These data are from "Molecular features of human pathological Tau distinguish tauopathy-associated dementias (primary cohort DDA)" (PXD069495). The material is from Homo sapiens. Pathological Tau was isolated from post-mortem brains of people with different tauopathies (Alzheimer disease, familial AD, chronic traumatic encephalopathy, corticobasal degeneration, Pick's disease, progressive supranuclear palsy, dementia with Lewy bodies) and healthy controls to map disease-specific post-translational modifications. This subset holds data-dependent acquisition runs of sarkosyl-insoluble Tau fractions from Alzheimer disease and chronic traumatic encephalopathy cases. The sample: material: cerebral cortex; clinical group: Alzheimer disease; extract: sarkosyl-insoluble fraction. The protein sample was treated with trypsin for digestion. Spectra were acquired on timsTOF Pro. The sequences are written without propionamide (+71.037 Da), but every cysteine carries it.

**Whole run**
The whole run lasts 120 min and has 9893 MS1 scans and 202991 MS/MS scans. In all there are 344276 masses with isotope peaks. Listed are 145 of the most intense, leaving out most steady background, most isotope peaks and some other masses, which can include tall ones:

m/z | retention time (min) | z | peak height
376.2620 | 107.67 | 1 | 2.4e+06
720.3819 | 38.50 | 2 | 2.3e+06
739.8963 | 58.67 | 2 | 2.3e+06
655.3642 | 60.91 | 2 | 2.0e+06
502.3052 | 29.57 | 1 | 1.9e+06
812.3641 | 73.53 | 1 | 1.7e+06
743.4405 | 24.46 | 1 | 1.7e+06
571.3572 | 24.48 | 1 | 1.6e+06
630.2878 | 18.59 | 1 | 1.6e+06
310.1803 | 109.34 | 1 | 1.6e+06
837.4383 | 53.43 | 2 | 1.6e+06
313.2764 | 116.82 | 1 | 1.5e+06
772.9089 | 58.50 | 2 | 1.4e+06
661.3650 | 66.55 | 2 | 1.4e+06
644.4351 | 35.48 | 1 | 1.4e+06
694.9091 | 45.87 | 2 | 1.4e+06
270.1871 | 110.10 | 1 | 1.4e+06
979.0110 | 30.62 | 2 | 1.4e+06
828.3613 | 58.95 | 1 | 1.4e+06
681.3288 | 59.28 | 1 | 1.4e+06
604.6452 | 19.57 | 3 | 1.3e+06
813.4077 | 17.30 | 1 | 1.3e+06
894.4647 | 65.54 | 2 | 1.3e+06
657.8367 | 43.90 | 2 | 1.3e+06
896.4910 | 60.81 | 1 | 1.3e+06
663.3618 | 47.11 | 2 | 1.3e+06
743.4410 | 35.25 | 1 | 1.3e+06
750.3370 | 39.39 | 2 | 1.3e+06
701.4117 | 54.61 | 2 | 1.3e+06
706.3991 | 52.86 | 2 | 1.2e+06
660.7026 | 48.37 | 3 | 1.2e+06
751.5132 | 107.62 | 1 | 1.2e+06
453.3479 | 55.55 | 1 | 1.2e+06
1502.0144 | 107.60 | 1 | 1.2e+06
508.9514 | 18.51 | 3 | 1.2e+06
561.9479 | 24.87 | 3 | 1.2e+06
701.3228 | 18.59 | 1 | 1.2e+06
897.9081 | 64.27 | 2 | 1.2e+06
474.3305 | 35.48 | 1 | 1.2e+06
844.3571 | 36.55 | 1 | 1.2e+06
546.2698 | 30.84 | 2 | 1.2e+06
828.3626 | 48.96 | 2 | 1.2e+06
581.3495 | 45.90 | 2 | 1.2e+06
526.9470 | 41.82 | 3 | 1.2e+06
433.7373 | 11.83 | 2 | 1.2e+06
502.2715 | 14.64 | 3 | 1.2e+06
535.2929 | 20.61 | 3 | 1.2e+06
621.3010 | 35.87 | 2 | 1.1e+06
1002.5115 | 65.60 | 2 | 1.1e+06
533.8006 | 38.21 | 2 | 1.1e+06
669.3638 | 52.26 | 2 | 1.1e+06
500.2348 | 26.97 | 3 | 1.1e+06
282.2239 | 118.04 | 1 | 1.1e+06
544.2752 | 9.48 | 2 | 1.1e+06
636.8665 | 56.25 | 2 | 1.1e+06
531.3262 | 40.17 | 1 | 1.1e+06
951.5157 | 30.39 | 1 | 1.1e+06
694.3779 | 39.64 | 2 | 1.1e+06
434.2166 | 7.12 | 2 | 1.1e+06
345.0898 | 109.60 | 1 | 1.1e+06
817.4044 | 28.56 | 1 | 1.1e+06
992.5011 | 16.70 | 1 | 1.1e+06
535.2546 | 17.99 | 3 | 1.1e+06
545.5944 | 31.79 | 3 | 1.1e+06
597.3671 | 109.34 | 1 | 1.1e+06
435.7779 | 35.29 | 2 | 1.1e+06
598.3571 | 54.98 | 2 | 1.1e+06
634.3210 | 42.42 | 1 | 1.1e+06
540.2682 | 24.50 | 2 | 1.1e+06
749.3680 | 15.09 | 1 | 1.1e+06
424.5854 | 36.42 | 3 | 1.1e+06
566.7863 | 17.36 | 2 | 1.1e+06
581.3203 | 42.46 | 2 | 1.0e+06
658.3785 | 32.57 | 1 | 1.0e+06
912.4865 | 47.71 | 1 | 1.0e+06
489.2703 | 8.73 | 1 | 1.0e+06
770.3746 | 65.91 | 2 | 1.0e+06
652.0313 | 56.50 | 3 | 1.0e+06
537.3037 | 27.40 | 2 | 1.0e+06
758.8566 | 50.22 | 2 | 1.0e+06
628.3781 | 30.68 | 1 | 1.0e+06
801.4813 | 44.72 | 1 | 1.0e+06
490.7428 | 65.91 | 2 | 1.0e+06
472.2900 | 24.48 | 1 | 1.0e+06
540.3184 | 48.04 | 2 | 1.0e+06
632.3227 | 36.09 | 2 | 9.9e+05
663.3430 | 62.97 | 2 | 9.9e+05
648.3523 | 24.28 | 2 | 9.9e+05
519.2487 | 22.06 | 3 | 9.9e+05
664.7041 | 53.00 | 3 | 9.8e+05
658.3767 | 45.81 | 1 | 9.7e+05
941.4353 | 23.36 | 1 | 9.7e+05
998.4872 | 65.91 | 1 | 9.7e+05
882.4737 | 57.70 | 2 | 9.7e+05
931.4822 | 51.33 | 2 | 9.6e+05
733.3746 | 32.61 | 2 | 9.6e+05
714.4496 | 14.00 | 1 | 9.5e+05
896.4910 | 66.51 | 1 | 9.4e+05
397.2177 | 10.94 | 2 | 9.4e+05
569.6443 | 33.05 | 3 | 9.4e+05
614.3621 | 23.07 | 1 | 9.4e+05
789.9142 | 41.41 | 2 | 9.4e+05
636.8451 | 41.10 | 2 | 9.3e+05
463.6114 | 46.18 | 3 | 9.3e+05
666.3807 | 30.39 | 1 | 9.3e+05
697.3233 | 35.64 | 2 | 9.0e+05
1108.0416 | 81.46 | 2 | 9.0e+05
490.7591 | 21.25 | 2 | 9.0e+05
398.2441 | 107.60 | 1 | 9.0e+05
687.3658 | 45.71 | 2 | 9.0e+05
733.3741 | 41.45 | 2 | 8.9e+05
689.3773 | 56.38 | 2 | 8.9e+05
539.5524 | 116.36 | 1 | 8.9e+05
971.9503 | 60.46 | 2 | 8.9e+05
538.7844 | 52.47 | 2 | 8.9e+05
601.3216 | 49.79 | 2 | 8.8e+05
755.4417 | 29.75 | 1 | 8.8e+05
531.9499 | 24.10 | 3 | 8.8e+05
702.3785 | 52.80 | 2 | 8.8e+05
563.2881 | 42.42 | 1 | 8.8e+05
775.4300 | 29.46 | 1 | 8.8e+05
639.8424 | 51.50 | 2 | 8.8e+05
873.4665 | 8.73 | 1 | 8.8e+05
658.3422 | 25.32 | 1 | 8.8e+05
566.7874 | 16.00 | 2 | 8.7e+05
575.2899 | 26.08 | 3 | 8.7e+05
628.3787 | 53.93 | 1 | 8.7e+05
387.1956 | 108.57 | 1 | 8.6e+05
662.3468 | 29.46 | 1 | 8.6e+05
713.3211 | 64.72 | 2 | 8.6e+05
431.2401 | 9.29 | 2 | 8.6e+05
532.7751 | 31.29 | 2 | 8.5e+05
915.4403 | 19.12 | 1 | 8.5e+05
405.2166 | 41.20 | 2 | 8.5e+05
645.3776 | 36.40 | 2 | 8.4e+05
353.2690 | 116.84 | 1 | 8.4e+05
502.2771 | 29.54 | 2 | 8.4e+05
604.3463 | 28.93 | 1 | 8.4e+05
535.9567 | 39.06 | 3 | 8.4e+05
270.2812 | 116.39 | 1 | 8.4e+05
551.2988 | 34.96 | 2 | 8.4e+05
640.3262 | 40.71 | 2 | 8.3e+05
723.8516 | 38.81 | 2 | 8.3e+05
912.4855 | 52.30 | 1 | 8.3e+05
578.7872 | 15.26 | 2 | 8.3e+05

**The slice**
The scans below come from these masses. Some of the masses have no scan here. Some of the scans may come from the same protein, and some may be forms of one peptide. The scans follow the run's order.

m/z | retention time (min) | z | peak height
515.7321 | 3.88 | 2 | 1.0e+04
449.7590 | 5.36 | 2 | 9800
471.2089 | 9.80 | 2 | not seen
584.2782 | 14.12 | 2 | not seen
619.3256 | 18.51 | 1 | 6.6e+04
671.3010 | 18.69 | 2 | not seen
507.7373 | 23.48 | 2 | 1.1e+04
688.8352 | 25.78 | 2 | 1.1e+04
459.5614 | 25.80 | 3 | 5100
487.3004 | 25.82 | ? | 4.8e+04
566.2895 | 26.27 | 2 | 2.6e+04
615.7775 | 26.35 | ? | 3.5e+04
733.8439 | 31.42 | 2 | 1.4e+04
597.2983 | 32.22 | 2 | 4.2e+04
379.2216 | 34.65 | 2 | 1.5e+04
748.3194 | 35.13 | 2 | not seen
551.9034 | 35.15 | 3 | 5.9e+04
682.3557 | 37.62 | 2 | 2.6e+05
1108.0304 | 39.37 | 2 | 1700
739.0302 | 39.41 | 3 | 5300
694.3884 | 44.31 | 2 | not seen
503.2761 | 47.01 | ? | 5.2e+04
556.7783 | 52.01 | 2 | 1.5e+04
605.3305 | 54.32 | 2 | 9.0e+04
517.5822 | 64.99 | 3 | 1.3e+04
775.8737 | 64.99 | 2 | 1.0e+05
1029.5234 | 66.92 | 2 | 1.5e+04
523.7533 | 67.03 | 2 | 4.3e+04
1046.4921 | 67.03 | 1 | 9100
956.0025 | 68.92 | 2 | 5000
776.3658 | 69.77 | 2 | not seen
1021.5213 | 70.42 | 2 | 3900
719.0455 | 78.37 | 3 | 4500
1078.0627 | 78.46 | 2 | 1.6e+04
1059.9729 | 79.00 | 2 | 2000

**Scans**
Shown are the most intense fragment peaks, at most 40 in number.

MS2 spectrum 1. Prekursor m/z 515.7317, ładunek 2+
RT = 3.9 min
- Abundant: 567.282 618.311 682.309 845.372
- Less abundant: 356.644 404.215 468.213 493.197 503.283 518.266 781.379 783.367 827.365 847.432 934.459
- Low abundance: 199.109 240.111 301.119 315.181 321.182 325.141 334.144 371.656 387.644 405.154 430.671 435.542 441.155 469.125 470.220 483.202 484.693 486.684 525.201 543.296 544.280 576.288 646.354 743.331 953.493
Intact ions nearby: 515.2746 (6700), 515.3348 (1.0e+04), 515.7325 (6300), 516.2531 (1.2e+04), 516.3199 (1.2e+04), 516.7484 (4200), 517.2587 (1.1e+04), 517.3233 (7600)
Match: GGAYDVM(+15.99)SSK
Probability correct: 0.99
Protein: Propionyl-CoA carboxylase beta chain, mitochondrial (PCCB, P05166)
Peak annotations: y4 468.213, y5 567.282, y6 682.309, y7 845.372, y4-64 404.215, y5-64 503.283, y6-64 618.311, y7-64 781.379, y7-18 827.365, int VM(+15.99)S 334.144, int YDVM(+15.99) 525.201

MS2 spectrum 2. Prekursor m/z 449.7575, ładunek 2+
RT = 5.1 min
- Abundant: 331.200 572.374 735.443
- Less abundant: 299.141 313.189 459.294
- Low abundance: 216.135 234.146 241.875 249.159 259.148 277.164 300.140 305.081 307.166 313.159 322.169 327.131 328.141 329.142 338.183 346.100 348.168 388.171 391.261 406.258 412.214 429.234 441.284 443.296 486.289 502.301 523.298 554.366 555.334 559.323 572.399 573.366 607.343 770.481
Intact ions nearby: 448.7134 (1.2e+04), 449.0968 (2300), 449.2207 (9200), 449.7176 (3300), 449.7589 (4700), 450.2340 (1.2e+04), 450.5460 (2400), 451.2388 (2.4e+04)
Match: YYLKPSK
Probability correct: 0.99
Protein: Protein NipSnap homolog 3A (NIPSNAP3A, Q9UFN0)
Peak annotations: y2 234.146, y3 331.200, y4 459.294, y5 572.374, y6 735.443, b2 327.131, y2-18 216.135, y3-18 313.189, y4-18 441.284, y5-18 554.366, a2 299.141, int YLKP 502.301

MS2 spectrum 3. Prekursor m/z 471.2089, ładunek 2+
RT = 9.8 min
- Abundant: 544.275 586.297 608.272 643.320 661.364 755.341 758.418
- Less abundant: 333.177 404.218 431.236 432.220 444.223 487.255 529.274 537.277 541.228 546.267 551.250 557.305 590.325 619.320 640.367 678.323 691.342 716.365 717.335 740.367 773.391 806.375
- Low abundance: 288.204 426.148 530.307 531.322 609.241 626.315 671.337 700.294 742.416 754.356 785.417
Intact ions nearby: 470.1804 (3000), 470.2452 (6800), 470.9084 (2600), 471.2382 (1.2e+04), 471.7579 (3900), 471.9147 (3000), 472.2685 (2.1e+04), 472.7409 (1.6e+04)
Match: ADFGM(+15.99)AADK
Probability correct: 0.99
Protein: Propionyl-CoA carboxylase beta chain, mitochondrial (PCCB, P05166)
Peak annotations: y3 333.177, y4 404.218, y5 551.250, y6 608.272, y7 755.341, b6 609.241, y5-64 487.255, y6-64 544.275, y7-64 691.342, y8-64 806.375

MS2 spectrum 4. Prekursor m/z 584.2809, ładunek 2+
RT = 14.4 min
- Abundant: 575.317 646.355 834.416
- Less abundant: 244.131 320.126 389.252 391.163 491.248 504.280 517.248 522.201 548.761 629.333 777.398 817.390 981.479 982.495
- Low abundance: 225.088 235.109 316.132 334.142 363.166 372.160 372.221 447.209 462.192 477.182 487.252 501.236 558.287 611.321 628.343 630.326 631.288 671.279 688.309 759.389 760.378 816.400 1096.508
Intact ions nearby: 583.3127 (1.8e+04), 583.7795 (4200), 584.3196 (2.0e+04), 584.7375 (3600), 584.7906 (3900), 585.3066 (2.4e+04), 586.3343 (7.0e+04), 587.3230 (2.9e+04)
Compared with scan 3, the neutral mass is about 226.14 Da heavier. Moved by the same mass: that scan's y5 to 777.398 (y7 here), y6 to 834.416 (y8 here), y7 to 981.479 (y9 here).
Match: ADFGMAADKNK
Probability correct: 0.99
Protein: Propionyl-CoA carboxylase beta chain, mitochondrial (PCCB, P05166)
Peak annotations: y3 389.252, y4 504.280, y5 575.317, y6 646.355, y7 777.398, y8 834.416, y9 981.479, y9(2+) 491.248, y10 1096.508, y10(2+) 548.761, b3 334.142, b4 391.163, b5 522.201, y2-17 244.131, y3-17 372.221, y4-17 487.252, y5-17 558.287, y6-18 628.343, y6-17 629.333, y7-18 759.389, y7-17 760.378, y8-18 816.400, y8-17 817.390, b3-18 316.132, a4 363.166, int DFG 320.126

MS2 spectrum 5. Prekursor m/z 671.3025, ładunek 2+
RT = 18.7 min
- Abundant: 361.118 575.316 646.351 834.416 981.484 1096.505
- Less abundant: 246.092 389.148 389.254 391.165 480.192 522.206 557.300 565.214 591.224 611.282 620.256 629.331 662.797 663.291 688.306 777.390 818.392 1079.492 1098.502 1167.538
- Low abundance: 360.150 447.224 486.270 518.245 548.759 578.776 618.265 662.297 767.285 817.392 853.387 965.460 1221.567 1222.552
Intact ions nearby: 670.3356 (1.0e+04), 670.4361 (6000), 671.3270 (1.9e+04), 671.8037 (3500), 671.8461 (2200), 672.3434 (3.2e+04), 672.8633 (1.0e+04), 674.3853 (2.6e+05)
Against scan 4, this peptide measures about 174.04 Da heavier. Recurring here: that scan's y3, y5, y6, y7, y8, y9, y10 and y10(2+). Moved by the same mass: that scan's b4 to 565.214 (b5 here).
Match: CADFGMAADKNK
Probability correct: 0.99
Protein: Propionyl-CoA carboxylase beta chain, mitochondrial (PCCB, P05166)
Peak annotations: y3 389.254, y5 575.316, y6 646.351, y7 777.390, y8 834.416, y9 981.484, y10 1096.505, y10(2+) 548.759, y11 1167.538, b2 246.092, b3 361.118, b5 565.214, b7 767.285, y4-18 486.270, y5-18 557.300, y6-17 629.331, y8-17 817.392, y10-17 1079.492, precursor-18(2+) 662.297, precursor-17(2+) 662.797, int MAAD 389.148, int ADFG 391.165

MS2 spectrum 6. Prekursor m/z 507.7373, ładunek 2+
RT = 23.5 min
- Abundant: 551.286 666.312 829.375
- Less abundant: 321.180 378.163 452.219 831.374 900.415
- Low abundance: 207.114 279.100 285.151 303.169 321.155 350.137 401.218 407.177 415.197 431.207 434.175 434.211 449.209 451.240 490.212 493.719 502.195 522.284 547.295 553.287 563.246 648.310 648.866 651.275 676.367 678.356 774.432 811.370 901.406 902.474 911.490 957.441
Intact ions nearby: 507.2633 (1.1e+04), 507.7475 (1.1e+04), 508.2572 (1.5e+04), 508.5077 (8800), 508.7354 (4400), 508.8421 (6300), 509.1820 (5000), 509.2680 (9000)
Compared with scan 1, this peptide measures about 15.99 Da lighter. Shifted by that mass: scan 1's y4 to 452.219, y5 to 551.286, y6 to 666.312, y7 to 829.375.
Match: GGAYDVMSSK
Probability correct: 0.99
Protein: Propionyl-CoA carboxylase beta chain, mitochondrial (PCCB, P05166)
Peak annotations: y3 321.180, y4 452.219, y5 551.286, y6 666.312, y7 829.375, y7(2+) 415.197, y8 900.415, y9 957.441, b6 563.246, y3-18 303.169, y4-18 434.211, y6-18 648.310, y7-18 811.370, int YD 279.100, int AYD 350.137

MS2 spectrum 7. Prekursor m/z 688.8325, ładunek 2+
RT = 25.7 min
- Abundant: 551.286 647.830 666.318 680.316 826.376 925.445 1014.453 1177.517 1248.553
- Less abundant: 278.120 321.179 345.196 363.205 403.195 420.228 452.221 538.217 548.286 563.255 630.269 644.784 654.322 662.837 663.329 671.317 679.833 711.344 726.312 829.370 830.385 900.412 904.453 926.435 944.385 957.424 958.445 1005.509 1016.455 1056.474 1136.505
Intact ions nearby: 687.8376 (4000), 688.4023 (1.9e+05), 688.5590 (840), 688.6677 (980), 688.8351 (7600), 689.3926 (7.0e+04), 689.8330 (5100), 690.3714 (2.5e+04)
Against scan 6, the neutral mass is about 362.19 Da heavier. The peaks in common include that scan's y3, y4, y5, y6, y7, y8 and y9. Shifted by that mass: scan 6's b6 to 925.445 (b9 here).
Match: KAYGGAYDVMSSK
Probability correct: 0.99
Protein: Propionyl-CoA carboxylase beta chain, mitochondrial (PCCB, P05166)
Peak annotations: y3 321.179, y4 452.221, y5 551.286, y6 666.318, y7 829.370, y8 900.412, y9 957.424, y10 1014.453, y11 1177.517, y12 1248.553, b3 363.205, b4 420.228, b6 548.286, b7 711.344, b8 826.376, b9 925.445, b10 1056.474, b3-18 345.196, b4-17 403.195, b11-18(2+) 563.255, precursor-18(2+) 679.833, precursor-17(2+) 680.316

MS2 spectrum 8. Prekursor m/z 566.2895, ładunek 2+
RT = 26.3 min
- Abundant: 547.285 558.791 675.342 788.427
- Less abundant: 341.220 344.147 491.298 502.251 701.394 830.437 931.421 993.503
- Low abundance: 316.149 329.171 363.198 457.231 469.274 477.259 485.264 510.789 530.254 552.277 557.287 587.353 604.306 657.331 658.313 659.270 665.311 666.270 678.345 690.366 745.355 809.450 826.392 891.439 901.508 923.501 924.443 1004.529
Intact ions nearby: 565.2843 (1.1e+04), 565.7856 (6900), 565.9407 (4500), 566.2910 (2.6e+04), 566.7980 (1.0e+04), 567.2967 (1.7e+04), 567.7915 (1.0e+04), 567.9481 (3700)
Match: DDIIQPSSTR
Probability correct: 0.99
Protein: Propionyl-CoA carboxylase beta chain, mitochondrial (PCCB, P05166)
Peak annotations: y3 363.198, y5 547.285, y6 675.342, y7 788.427, y8 901.508, b3 344.147, b4 457.231, y5-17 530.254, y6-18 657.331, y6-17 658.313, y6-18(2+) 329.171, b6-17 665.311, a3 316.149, precursor-18(2+) 557.287

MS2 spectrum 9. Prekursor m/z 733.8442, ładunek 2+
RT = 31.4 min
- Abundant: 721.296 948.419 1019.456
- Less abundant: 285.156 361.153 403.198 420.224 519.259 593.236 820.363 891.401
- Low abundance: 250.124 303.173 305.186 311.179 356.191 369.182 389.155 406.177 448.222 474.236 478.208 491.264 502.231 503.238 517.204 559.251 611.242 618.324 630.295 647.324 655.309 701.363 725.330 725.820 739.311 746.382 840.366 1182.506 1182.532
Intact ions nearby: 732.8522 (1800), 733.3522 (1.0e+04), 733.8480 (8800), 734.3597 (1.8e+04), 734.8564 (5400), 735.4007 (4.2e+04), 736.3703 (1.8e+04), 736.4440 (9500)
Match: LGNYAGAVQDCER
Probability correct: 0.99
Protein: Small glutamine-rich tetratricopeptide repeat-containing protein alpha (SGTA, O43765)
Peak annotations: y3 478.208, y4 593.236, y5 721.296, y6 820.363, y7 891.401, y8 948.419, y9 1019.456, y10 1182.532, b3 285.156, b4 448.222, b5 519.259, b7 647.324, b8 746.382, b5-17 502.231, b6-17 559.251, b7-17 630.295, a4 420.224, a5 491.264, precursor-17(2+) 725.330, int GAVQ 356.191

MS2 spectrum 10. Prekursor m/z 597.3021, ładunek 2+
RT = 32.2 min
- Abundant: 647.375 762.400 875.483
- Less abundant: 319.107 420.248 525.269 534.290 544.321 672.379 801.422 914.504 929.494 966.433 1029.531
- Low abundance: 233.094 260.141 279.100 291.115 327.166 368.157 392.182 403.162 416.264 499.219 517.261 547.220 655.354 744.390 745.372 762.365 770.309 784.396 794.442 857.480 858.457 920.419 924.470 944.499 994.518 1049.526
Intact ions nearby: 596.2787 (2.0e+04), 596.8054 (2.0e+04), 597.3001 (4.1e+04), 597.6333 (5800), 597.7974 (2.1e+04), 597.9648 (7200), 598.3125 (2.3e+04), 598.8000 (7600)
Match: SGCLDINSSVK
Probability correct: 0.99
Protein: Propionyl-CoA carboxylase beta chain, mitochondrial (PCCB, P05166)
Peak annotations: y4 420.248, y5 534.290, y6 647.375, y7 762.400, y8 875.483, y9 1049.526, y9(2+) 525.269, b3 319.107, b5 547.220, y5-17 517.261, y7-18 744.390, y7-17 745.372, y8-18 857.480, y8-17 858.457, a3 291.115, int CLD 403.162

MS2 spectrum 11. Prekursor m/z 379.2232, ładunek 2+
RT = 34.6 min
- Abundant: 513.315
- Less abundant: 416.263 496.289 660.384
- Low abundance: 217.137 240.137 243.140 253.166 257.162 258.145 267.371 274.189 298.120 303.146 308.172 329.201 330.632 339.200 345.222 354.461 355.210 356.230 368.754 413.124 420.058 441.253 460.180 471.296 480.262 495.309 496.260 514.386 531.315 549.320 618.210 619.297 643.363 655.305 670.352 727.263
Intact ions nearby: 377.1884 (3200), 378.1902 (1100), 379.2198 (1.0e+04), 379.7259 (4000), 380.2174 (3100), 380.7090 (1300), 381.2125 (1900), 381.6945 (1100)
Match: PFPAAVR
Probability correct: 0.99
Protein: Propionyl-CoA carboxylase beta chain, mitochondrial (PCCB, P05166)
Peak annotations: y2 274.189, y3 345.222, y4 416.263, y5 513.315, y5(2+) 257.162, y6 660.384, y5-17 496.289, y6-17 643.363, a2 217.137, int PAA 240.137

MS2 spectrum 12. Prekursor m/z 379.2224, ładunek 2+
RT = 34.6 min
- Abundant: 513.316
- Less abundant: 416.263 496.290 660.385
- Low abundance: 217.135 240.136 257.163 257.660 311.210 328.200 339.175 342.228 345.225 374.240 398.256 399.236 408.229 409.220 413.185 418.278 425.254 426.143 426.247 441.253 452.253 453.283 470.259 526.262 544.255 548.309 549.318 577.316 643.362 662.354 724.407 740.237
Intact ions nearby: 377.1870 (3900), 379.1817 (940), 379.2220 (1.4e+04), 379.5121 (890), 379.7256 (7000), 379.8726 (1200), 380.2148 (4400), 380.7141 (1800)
Same precursor as scan 11 and at about the same time. The peaks in common include scan 11's y3, y4, y5, y5(2+) and y6.
Match: PFPAAVR
Probability correct: 0.99
Protein: Propionyl-CoA carboxylase beta chain, mitochondrial (PCCB, P05166)
Peak annotations: y3 345.225, y4 416.263, y5 513.316, y5(2+) 257.163, y6 660.385, y3-17 328.200, y4-17 399.236, y5-17 496.290, y6-17 643.362, a2 217.135, int PAA 240.136

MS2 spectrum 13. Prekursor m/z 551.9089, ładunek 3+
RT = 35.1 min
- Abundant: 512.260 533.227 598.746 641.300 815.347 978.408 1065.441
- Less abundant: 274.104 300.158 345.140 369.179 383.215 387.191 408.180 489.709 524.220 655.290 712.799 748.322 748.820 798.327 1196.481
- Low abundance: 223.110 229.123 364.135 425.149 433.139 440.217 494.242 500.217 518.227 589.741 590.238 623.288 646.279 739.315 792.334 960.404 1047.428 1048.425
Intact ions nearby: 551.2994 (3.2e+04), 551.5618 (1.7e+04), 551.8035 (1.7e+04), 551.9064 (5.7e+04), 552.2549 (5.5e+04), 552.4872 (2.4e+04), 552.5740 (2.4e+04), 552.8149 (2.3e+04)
Match: ASADLMSYCEEHAR
Probability correct: 0.99
Protein: Guanine nucleotide-binding protein G(I)/G(S)/G(O) subunit gamma-12 (GNG12, Q9UBI6)
Peak annotations: y3 383.215, y4 512.260, y5 641.300, y6 815.347, y6(2+) 408.180, y7 978.408, y7(2+) 489.709, y8 1065.441, y8(2+) 533.227, y9 1196.481, y9(2+) 598.746, y10(2+) 655.290, y11(2+) 712.799, y12(2+) 748.322, b4 345.140, y4-18 494.242, y5-18 623.288, y6-17 798.327, y7-18 960.404, y8-18 1047.428, y8-17 1048.425, y8-18(2+) 524.220, y9-18(2+) 589.741, y9-17(2+) 590.238, y10-18(2+) 646.279, y12-18(2+) 739.315, b5-18 440.217, int SAD 274.104, int ADL 300.158, int SYC 425.149, int CEE 433.139, y12(2+) isotope 748.820

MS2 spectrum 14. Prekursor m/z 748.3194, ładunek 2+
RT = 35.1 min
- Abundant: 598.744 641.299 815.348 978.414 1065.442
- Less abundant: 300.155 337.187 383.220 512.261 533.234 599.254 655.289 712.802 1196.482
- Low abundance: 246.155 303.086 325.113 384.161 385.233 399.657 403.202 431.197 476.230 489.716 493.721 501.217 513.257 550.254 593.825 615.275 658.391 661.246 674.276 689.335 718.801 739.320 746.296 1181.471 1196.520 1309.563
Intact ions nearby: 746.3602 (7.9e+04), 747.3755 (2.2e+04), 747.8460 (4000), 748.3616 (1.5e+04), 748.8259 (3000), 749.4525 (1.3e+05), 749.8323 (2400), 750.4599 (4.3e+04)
Against scan 13, the neutral mass is about 158.08 Da lighter. The peaks in common include scan 13's y7, y7(2+), y8, y8(2+), y9, y9(2+), y10(2+) and y11(2+).
Match: ADLMSYCEEHAR
Probability correct: 0.99
Protein: Guanine nucleotide-binding protein G(I)/G(S)/G(O) subunit gamma-12 (GNG12, Q9UBI6)
Peak annotations: y2 246.155, y3 383.220, y4 512.261, y5 641.299, y6 815.348, y7 978.414, y7(2+) 489.716, y8 1065.442, y8(2+) 533.234, y9 1196.482, y9(2+) 598.744, y10 1309.563, y10(2+) 655.289, y11(2+) 712.802, b3 300.155, b4 431.197, y6-17(2+) 399.657, a4 403.202, precursor-18(2+) 739.320

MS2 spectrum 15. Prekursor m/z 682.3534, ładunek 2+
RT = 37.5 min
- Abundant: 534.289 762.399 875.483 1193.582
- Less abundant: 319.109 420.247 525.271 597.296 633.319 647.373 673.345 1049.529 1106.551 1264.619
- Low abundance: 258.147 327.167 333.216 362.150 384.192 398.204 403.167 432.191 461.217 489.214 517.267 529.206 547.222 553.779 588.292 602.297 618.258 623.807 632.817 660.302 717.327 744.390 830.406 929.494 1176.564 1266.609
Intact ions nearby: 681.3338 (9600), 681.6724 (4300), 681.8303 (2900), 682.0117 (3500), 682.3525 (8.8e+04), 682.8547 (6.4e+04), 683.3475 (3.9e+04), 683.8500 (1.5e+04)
Relative to scan 10, this peptide measures about 170.10 Da heavier. Recurring here: that scan's y4, y5, y6, y7, y8, y9 and y9(2+). Moved by the same mass: that scan's b3 to 489.214 (b5 here), b5 to 717.327 (b7 here).
Match: VASGCLDINSSVK
Probability correct: 0.99
Protein: Propionyl-CoA carboxylase beta chain, mitochondrial (PCCB, P05166)
Peak annotations: y3 333.216, y4 420.247, y5 534.289, y6 647.373, y7 762.399, y8 875.483, y9 1049.529, y9(2+) 525.271, y10 1106.551, y10(2+) 553.779, y11 1193.582, y11(2+) 597.296, y12 1264.619, y12(2+) 632.817, b3 258.147, b5 489.214, b6 602.297, b7 717.327, b8 830.406, y5-17 517.267, y7-18 744.390, y11-17 1176.564, y11-18(2+) 588.292, y12-18(2+) 623.807, a5 461.217, precursor-18(2+) 673.345, int SGC 319.109, int CLD 403.167, int SGCL 432.191, y12(2+) isotope 633.319

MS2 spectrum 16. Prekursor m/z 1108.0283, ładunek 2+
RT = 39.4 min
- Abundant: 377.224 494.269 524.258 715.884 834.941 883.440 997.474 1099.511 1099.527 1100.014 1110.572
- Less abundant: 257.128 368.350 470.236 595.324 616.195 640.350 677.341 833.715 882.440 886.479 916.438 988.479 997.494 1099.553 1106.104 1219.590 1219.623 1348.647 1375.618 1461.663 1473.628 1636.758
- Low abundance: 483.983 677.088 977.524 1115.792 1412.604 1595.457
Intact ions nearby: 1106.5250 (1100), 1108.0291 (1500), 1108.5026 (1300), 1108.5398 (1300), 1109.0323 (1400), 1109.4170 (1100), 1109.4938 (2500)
Match: GAQVNAVNQN(+0.98)GCTPLHYAASK
Probability correct: 0.50
Protein: 26S proteasome non-ATPase regulatory subunit 10 (PSMD10, O75832), if the peptide is right
Peak annotations: y8 886.479, y13 1461.663, b3 257.128, b5 470.236, b7 640.350, b9 882.440, b10 997.474, precursor-17(2+) 1099.511, precursor-17(2+) isotope 1100.014

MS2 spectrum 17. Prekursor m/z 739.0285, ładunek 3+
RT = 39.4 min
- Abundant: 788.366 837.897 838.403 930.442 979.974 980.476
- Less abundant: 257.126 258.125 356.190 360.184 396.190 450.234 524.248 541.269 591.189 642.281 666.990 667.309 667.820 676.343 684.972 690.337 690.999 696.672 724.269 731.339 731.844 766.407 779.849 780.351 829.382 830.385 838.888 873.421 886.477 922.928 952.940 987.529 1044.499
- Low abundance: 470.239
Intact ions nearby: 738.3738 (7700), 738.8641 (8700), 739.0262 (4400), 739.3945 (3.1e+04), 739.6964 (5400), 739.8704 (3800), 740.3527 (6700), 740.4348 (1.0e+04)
Match: GAQVNAVNQN(+0.98)GCTPLHYAASK
Probability correct: 0.90
Protein: 26S proteasome non-ATPase regulatory subunit 10 (PSMD10, O75832)
Peak annotations: y6 676.343, y8 886.477, y9 987.529, y12(2+) 667.309, y13(2+) 731.339, y14(2+) 788.366, y15(2+) 837.897, y16(2+) 873.421, y17(2+) 930.442, y18(2+) 979.974, b3 257.126, b4 356.190, b5 470.239, b6 541.269, b16(2+) 838.888, y14-17(2+) 779.849, y15-17(2+) 829.382, b6-17 524.248, b16-17(2+) 830.385, y14-17(2+) isotope 780.351, y15(2+) isotope 838.403, y18(2+) isotope 980.476

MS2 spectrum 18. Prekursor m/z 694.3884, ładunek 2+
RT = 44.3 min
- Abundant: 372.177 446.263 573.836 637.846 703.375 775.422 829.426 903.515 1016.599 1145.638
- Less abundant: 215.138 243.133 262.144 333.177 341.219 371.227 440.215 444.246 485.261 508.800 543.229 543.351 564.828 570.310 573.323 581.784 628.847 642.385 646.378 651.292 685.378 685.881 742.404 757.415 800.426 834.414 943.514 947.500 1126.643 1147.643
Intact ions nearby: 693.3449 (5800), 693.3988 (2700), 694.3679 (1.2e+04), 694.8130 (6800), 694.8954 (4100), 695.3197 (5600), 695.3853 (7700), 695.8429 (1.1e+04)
Match: LEELKESILADK
Probability correct: 0.99
Protein: 26S proteasome non-ATPase regulatory subunit 10 (PSMD10, O75832)
Peak annotations: y2 262.144, y3 333.177, y4 446.263, y6 646.378, y7 775.422, y8 903.515, y9 1016.599, y9(2+) 508.800, y10 1145.638, y10(2+) 573.323, y11(2+) 637.846, b2 243.133, b3 372.177, b4 485.261, b6 742.404, b7 829.426, b10 1126.643, y7-18 757.415, y11-18(2+) 628.847, a2 215.138, precursor-18(2+) 685.378, precursor-17(2+) 685.881, int ELK 371.227

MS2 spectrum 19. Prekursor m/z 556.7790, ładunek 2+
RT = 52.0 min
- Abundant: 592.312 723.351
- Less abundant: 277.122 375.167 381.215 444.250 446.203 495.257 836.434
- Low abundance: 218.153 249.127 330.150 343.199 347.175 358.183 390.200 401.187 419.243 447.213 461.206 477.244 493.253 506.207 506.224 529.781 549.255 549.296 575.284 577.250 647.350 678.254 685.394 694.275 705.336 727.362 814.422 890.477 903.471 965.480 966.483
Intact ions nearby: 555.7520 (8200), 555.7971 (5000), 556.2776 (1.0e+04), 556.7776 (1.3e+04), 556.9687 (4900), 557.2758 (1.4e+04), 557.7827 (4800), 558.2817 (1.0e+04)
Match: FEIMPNYAK
Probability correct: 0.99
Protein: Propionyl-CoA carboxylase beta chain, mitochondrial (PCCB, P05166)
Peak annotations: y2 218.153, y3 381.215, y4 495.257, y5 592.312, y6 723.351, y7 836.434, y8 965.480, b2 277.122, b3 390.200, y4-18 477.244, y5-17 575.284, a2 249.127, int PNY 375.167, int PNYA 446.203, int MPNY 506.207, y8 isotope 966.483

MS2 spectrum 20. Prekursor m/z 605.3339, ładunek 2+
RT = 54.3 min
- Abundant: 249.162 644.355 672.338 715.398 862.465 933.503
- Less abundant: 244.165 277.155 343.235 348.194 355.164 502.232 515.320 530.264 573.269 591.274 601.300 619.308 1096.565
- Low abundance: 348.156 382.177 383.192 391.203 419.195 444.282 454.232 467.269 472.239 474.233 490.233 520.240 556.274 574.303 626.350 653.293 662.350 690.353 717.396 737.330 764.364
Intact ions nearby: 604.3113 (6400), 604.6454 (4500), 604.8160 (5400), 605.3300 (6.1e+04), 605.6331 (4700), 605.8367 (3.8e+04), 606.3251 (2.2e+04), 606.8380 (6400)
Match: LYAFAEATVPK
Probability correct: 0.99
Protein: Propionyl-CoA carboxylase beta chain, mitochondrial (PCCB, P05166)
Peak annotations: y2 244.165, y3 343.235, y4 444.282, y5 515.320, y6 644.355, y7 715.398, y8 862.465, y9 933.503, y10 1096.565, b2 277.155, b3 348.194, y6-18 626.350, a2 249.162, int FAE 348.156, int YAF 382.177, int AFAE 419.195

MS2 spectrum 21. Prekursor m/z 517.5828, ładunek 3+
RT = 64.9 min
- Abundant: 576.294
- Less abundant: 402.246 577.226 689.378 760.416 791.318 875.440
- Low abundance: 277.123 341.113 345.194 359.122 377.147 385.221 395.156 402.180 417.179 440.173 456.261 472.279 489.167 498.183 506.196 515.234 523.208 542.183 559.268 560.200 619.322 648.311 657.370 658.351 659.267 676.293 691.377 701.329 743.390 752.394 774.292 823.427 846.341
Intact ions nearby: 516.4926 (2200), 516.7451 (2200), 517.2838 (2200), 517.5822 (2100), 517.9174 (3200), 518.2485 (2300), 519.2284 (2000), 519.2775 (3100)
Match: AFENDVDALCNLR
Probability correct: 0.99
Protein: Propionyl-CoA carboxylase beta chain, mitochondrial (PCCB, P05166)
Peak annotations: y3 402.246, y4 576.294, y5 689.378, y5(2+) 345.194, y6 760.416, y7 875.440, b5 577.226, b6 676.293, b7 791.318, y3-17 385.221, y4-17 559.268, y6-17 743.390, b5-17 560.200, b6-17 659.267, b7-17 774.292, int END 359.122, int LCN 402.180

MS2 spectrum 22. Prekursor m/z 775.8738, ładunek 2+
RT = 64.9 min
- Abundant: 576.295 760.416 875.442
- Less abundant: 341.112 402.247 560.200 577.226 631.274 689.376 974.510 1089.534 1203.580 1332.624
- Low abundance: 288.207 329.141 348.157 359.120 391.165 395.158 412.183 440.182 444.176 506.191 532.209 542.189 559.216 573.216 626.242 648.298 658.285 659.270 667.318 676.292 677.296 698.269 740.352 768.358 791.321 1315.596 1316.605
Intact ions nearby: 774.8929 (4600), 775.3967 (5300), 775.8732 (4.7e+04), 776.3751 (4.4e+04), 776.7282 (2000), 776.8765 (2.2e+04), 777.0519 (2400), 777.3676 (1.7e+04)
The same neutral mass as scan 21, at another charge and at about the same time. Recurring here: scan 21's b5, b6, b7, y3, y4, y5, y6 and y7.
Match: AFENDVDALCNLR
Probability correct: 0.99
Protein: Propionyl-CoA carboxylase beta chain, mitochondrial (PCCB, P05166)
Peak annotations: y2 288.207, y3 402.247, y4 576.295, y5 689.376, y6 760.416, y7 875.442, y8 974.510, y9 1089.534, y10 1203.580, y11 1332.624, y12(2+) 740.352, b3 348.157, b5 577.226, b6 676.292, b7 791.321, y11-17 1315.596, b5-18 559.216, b5-17 560.200, b6-18 658.285, b6-17 659.270, a6 648.298, int END-18 341.112, int END 359.120, int FEN 391.165, int NDVD 444.176, int FEND 506.191, y11-17 isotope 1316.605

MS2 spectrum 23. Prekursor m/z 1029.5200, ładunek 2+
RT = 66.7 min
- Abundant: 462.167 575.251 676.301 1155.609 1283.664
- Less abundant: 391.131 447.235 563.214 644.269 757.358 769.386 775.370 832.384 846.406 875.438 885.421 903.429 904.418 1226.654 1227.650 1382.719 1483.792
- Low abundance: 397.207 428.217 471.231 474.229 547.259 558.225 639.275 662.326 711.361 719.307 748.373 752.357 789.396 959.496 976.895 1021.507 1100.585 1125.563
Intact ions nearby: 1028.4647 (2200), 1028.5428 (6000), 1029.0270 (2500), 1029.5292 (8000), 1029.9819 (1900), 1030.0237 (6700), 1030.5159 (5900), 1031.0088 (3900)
Match: M(+15.99)DQAITVGAPVIGLNDSGGAR
Probability correct: 0.99
Protein: Propionyl-CoA carboxylase beta chain, mitochondrial (PCCB, P05166)
Peak annotations: y5 447.235, y8 789.396, y9 846.406, y10 959.496, y12 1155.609, y13 1226.654, y14 1283.664, y16 1483.792, b3 391.131, b4 462.167, b5 575.251, b6 676.301, b7 775.370, b8 832.384, b9 903.429, b14 1382.719, b5-17 558.225, b7-18 757.358, b9-18 885.421, a5 547.259, a9 875.438, int DQAI 428.217, y13 isotope 1227.650

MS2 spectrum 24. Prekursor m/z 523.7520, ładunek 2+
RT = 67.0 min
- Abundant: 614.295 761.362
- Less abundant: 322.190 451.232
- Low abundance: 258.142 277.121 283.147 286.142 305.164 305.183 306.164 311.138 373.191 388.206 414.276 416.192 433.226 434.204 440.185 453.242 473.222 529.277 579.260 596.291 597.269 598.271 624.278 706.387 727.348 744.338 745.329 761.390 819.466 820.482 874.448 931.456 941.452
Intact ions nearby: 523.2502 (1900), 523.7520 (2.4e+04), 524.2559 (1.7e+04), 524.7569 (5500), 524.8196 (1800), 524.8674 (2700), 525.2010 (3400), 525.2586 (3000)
Match: DGIFYEFR
Probability correct: 0.99
Protein: Protein NipSnap homolog 3A (NIPSNAP3A, Q9UFN0)
Peak annotations: y2 322.190, y3 451.232, y4 614.295, y5 761.362, y6 874.448, y7 931.456, b3 286.142, y2-17 305.164, y3-18 433.226, y3-17 434.204, y4-18 596.291, y4-17 597.269, y5-17 744.338, a3 258.142, int EF 277.121, int FY-28 283.147, int FY 311.138, int FYE 440.185

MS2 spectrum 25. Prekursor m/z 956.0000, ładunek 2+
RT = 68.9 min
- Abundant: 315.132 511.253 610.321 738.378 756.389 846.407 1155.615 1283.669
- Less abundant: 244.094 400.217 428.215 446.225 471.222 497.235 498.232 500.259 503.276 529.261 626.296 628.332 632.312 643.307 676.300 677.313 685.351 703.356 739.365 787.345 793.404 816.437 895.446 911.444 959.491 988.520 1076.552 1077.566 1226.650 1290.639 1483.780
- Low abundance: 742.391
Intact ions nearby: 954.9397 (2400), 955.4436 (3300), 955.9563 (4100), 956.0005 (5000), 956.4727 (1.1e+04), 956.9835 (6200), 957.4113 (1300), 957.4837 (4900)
Against scan 23, the neutral mass is about 147.04 Da lighter. Shared peaks include scan 23's y9, y10, y12, y13, y14 and y16. Shifted by that mass: that scan's b3 to 244.094 (b2 here), b4 to 315.132 (b3 here), b5 to 428.215 (b4 here), b6 to 529.261 (b5 here), b7 to 628.332 (b6 here).
Match: DQAITVGAPVIGLNDSGGAR
Probability correct: 0.99
Protein: Propionyl-CoA carboxylase beta chain, mitochondrial (PCCB, P05166)
Peak annotations: y7 676.300, y9 846.407, y10 959.491, y12 1155.615, y13 1226.650, y14 1283.669, y16 1483.780, y16(2+) 742.391, b2 244.094, b3 315.132, b4 428.215, b5 529.261, b6 628.332, b7 685.351, b8 756.389, b5-18 511.253, b6-18 610.321, b8-18 738.378, b8-17 739.365, a4 400.217

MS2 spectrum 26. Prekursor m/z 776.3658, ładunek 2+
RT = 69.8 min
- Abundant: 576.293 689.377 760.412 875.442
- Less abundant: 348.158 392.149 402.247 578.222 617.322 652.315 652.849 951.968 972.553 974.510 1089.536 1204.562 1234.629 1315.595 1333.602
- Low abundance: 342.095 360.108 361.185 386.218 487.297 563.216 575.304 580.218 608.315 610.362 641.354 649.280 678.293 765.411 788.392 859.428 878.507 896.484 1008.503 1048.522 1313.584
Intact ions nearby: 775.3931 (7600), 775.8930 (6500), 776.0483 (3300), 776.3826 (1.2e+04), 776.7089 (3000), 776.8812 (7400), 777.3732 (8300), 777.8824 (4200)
Compared with scan 22, the neutral mass is about 0.98 Da heavier. Shared peaks include scan 22's b3, y3, y4, y5, y6, y7, y8 and y9. Moved by the same mass: that scan's y10 to 1204.562, y11 to 1333.602.
Match: AFEN(+0.98)DVDALCNLR
Probability correct: 0.99
Protein: Propionyl-CoA carboxylase beta chain, mitochondrial (PCCB, P05166)
Peak annotations: y3 402.247, y4 576.293, y5 689.377, y6 760.412, y7 875.442, y8 974.510, y9 1089.536, y10 1204.562, y11 1333.602, b3 348.158, y11-18 1315.595

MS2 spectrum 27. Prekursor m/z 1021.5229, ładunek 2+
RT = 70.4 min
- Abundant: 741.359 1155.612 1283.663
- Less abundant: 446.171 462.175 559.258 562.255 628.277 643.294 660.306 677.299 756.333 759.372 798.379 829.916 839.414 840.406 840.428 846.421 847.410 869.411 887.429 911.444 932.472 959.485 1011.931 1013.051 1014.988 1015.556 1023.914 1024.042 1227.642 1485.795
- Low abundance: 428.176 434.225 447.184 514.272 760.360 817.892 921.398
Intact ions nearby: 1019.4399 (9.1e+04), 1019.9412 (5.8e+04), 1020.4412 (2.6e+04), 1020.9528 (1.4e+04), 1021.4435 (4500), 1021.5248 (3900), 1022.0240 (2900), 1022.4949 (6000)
Compared with scan 23, the neutral mass is about 15.99 Da lighter. Shared peaks include scan 23's y9, y10, y12 and y14. Shifted by that mass: scan 23's b4 to 446.171, b5 to 559.258, b6 to 660.306, b7 to 759.372, b9 to 887.429.
Match: MDQAITVGAPVIGLNDSGGAR
Probability correct: 0.90
Protein: Propionyl-CoA carboxylase beta chain, mitochondrial (PCCB, P05166)
Peak annotations: y6 562.255, y9 846.421, y10 959.485, y12 1155.612, y14 1283.663, b4 446.171, b5 559.258, b6 660.306, b7 759.372, b9 887.429, b7-18 741.359, b8-18 798.379, b9-18 869.411

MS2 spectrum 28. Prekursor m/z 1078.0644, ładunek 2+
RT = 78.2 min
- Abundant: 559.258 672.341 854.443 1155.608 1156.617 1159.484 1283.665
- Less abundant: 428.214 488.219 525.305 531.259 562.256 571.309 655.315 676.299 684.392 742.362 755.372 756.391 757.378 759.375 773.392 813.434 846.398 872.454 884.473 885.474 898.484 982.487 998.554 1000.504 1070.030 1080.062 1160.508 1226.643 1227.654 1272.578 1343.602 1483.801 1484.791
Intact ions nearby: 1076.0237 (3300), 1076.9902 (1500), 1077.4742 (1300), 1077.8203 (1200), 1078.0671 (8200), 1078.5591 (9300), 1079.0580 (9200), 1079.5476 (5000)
Compared with scan 27, this peptide measures about 113.08 Da heavier. Recurring here: that scan's y6, y12 and y14. Moved by the same mass: that scan's b4 to 559.258 (b5 here), b5 to 672.341 (b6 here), b6 to 773.392 (b7 here), b7 to 872.454 (b8 here), b9 to 1000.504 (b10 here).
Match: IMDQAITVGAPVIGLNDSGGAR
Probability correct: 0.99
Protein: Propionyl-CoA carboxylase beta chain, mitochondrial (PCCB, P05166)
Peak annotations: y6 562.256, y7 676.299, y9 846.398, y12 1155.608, y13 1226.643, y14 1283.665, y16 1483.801, y19(2+) 898.484, b4 488.219, b5 559.258, b6 672.341, b7 773.392, b8 872.454, b10 1000.504, b6-17 655.315, b7-18 755.372, b8-18 854.443, b10-18 982.487, a5 531.259, int DQAI 428.214, y12 isotope 1156.617, y13 isotope 1227.654

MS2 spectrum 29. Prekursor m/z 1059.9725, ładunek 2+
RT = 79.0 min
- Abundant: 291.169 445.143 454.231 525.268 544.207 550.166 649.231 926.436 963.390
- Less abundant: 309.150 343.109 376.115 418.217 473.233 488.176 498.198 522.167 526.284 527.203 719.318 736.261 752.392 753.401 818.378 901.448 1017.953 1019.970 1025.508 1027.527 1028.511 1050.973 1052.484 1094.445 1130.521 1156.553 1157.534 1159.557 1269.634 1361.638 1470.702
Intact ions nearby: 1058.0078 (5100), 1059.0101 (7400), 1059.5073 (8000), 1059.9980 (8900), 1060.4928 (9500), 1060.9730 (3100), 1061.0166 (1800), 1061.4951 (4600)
Match: (+42.01)-M(+15.99)EGCVSNLMVCNLAYSGK
Probability correct: 0.99
Protein: 26S proteasome non-ATPase regulatory subunit 10 (PSMD10, O75832)
Peak annotations: y3 291.169, y4 454.231, y5 525.268, y7 752.392, y8 926.436, y9 1025.508, y10 1156.553, y11 1269.634, y13 1470.702, b3 376.115, b4 550.166, b5 649.231, b6 736.261, b8 963.390, b9 1094.445, a4 522.167, precursor-18(2+) 1050.973

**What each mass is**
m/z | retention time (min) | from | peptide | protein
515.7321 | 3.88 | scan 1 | GGAYDVM(+15.99)SSK | PCCB
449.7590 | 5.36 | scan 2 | YYLKPSK | NIPSNAP3A
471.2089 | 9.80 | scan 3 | ADFGM(+15.99)AADK | PCCB
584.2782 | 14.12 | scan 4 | ADFGMAADKNK | PCCB
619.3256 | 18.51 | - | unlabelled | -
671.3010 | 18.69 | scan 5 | CADFGMAADKNK | PCCB
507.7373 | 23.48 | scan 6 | GGAYDVMSSK | PCCB
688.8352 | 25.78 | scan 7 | KAYGGAYDVMSSK | PCCB
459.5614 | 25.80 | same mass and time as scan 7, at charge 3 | KAYGGAYDVMSSK | PCCB
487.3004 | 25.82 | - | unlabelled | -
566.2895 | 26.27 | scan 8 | DDIIQPSSTR | PCCB
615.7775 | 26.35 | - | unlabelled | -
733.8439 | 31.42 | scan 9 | LGNYAGAVQDCER | SGTA
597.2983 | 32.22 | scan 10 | SGCLDINSSVK | PCCB
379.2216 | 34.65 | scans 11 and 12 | PFPAAVR | PCCB
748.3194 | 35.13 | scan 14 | ADLMSYCEEHAR | GNG12
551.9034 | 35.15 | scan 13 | ASADLMSYCEEHAR | GNG12
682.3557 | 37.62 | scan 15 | VASGCLDINSSVK | PCCB
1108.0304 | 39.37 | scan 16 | GAQVNAVNQN(+0.98)GCTPLHYAASK (uncertain) | PSMD10, if the peptide is right
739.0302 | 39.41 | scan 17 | GAQVNAVNQN(+0.98)GCTPLHYAASK | PSMD10
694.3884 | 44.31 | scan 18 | LEELKESILADK | PSMD10
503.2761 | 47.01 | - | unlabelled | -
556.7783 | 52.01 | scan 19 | FEIMPNYAK | PCCB
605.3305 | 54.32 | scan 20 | LYAFAEATVPK | PCCB
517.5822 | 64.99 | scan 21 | AFENDVDALCNLR | PCCB
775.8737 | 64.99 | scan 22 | AFENDVDALCNLR | PCCB
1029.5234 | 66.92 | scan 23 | M(+15.99)DQAITVGAPVIGLNDSGGAR | PCCB
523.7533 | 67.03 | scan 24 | DGIFYEFR | NIPSNAP3A
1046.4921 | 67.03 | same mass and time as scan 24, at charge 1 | DGIFYEFR | NIPSNAP3A
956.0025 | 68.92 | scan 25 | DQAITVGAPVIGLNDSGGAR | PCCB
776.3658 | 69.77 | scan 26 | AFEN(+0.98)DVDALCNLR | PCCB
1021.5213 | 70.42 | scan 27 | MDQAITVGAPVIGLNDSGGAR | PCCB
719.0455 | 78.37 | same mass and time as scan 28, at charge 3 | IMDQAITVGAPVIGLNDSGGAR | PCCB
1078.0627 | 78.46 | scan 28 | IMDQAITVGAPVIGLNDSGGAR | PCCB
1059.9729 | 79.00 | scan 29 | (+42.01)-M(+15.99)EGCVSNLMVCNLAYSGK | PSMD10

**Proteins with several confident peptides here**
- Scans 1, 3, 4, 5, 6, 7, 8, 10, 11, 12, 15, 19, 20, 21, 22, 23, 25, 26, 27 and 28: 15 peptides of Propionyl-CoA carboxylase beta chain, mitochondrial (PCCB, P05166). These scans cover residues 90-101, 144-165, 260-272, 330-338, 361-373, 416-426, 433-445, 493-499 and 503-512 of its 539 residues.
- Scans 2 and 24: 2 peptides of Protein NipSnap homolog 3A (NIPSNAP3A, Q9UFN0). These scans cover residues 33-40 and 42-48 of its 247 residues.
- Scans 13 and 14: 2 peptides of Guanine nucleotide-binding protein G(I)/G(S)/G(O) subunit gamma-12 (GNG12, Q9UBI6). These scans cover residues 35-48 of its 72 residues.
- Scans 17, 18 and 29: 3 peptides of 26S proteasome non-ATPase regulatory subunit 10 (PSMD10, O75832). These scans cover residues 1-30 and 96-116 of its 226 residues. Scan 16 may belong here too.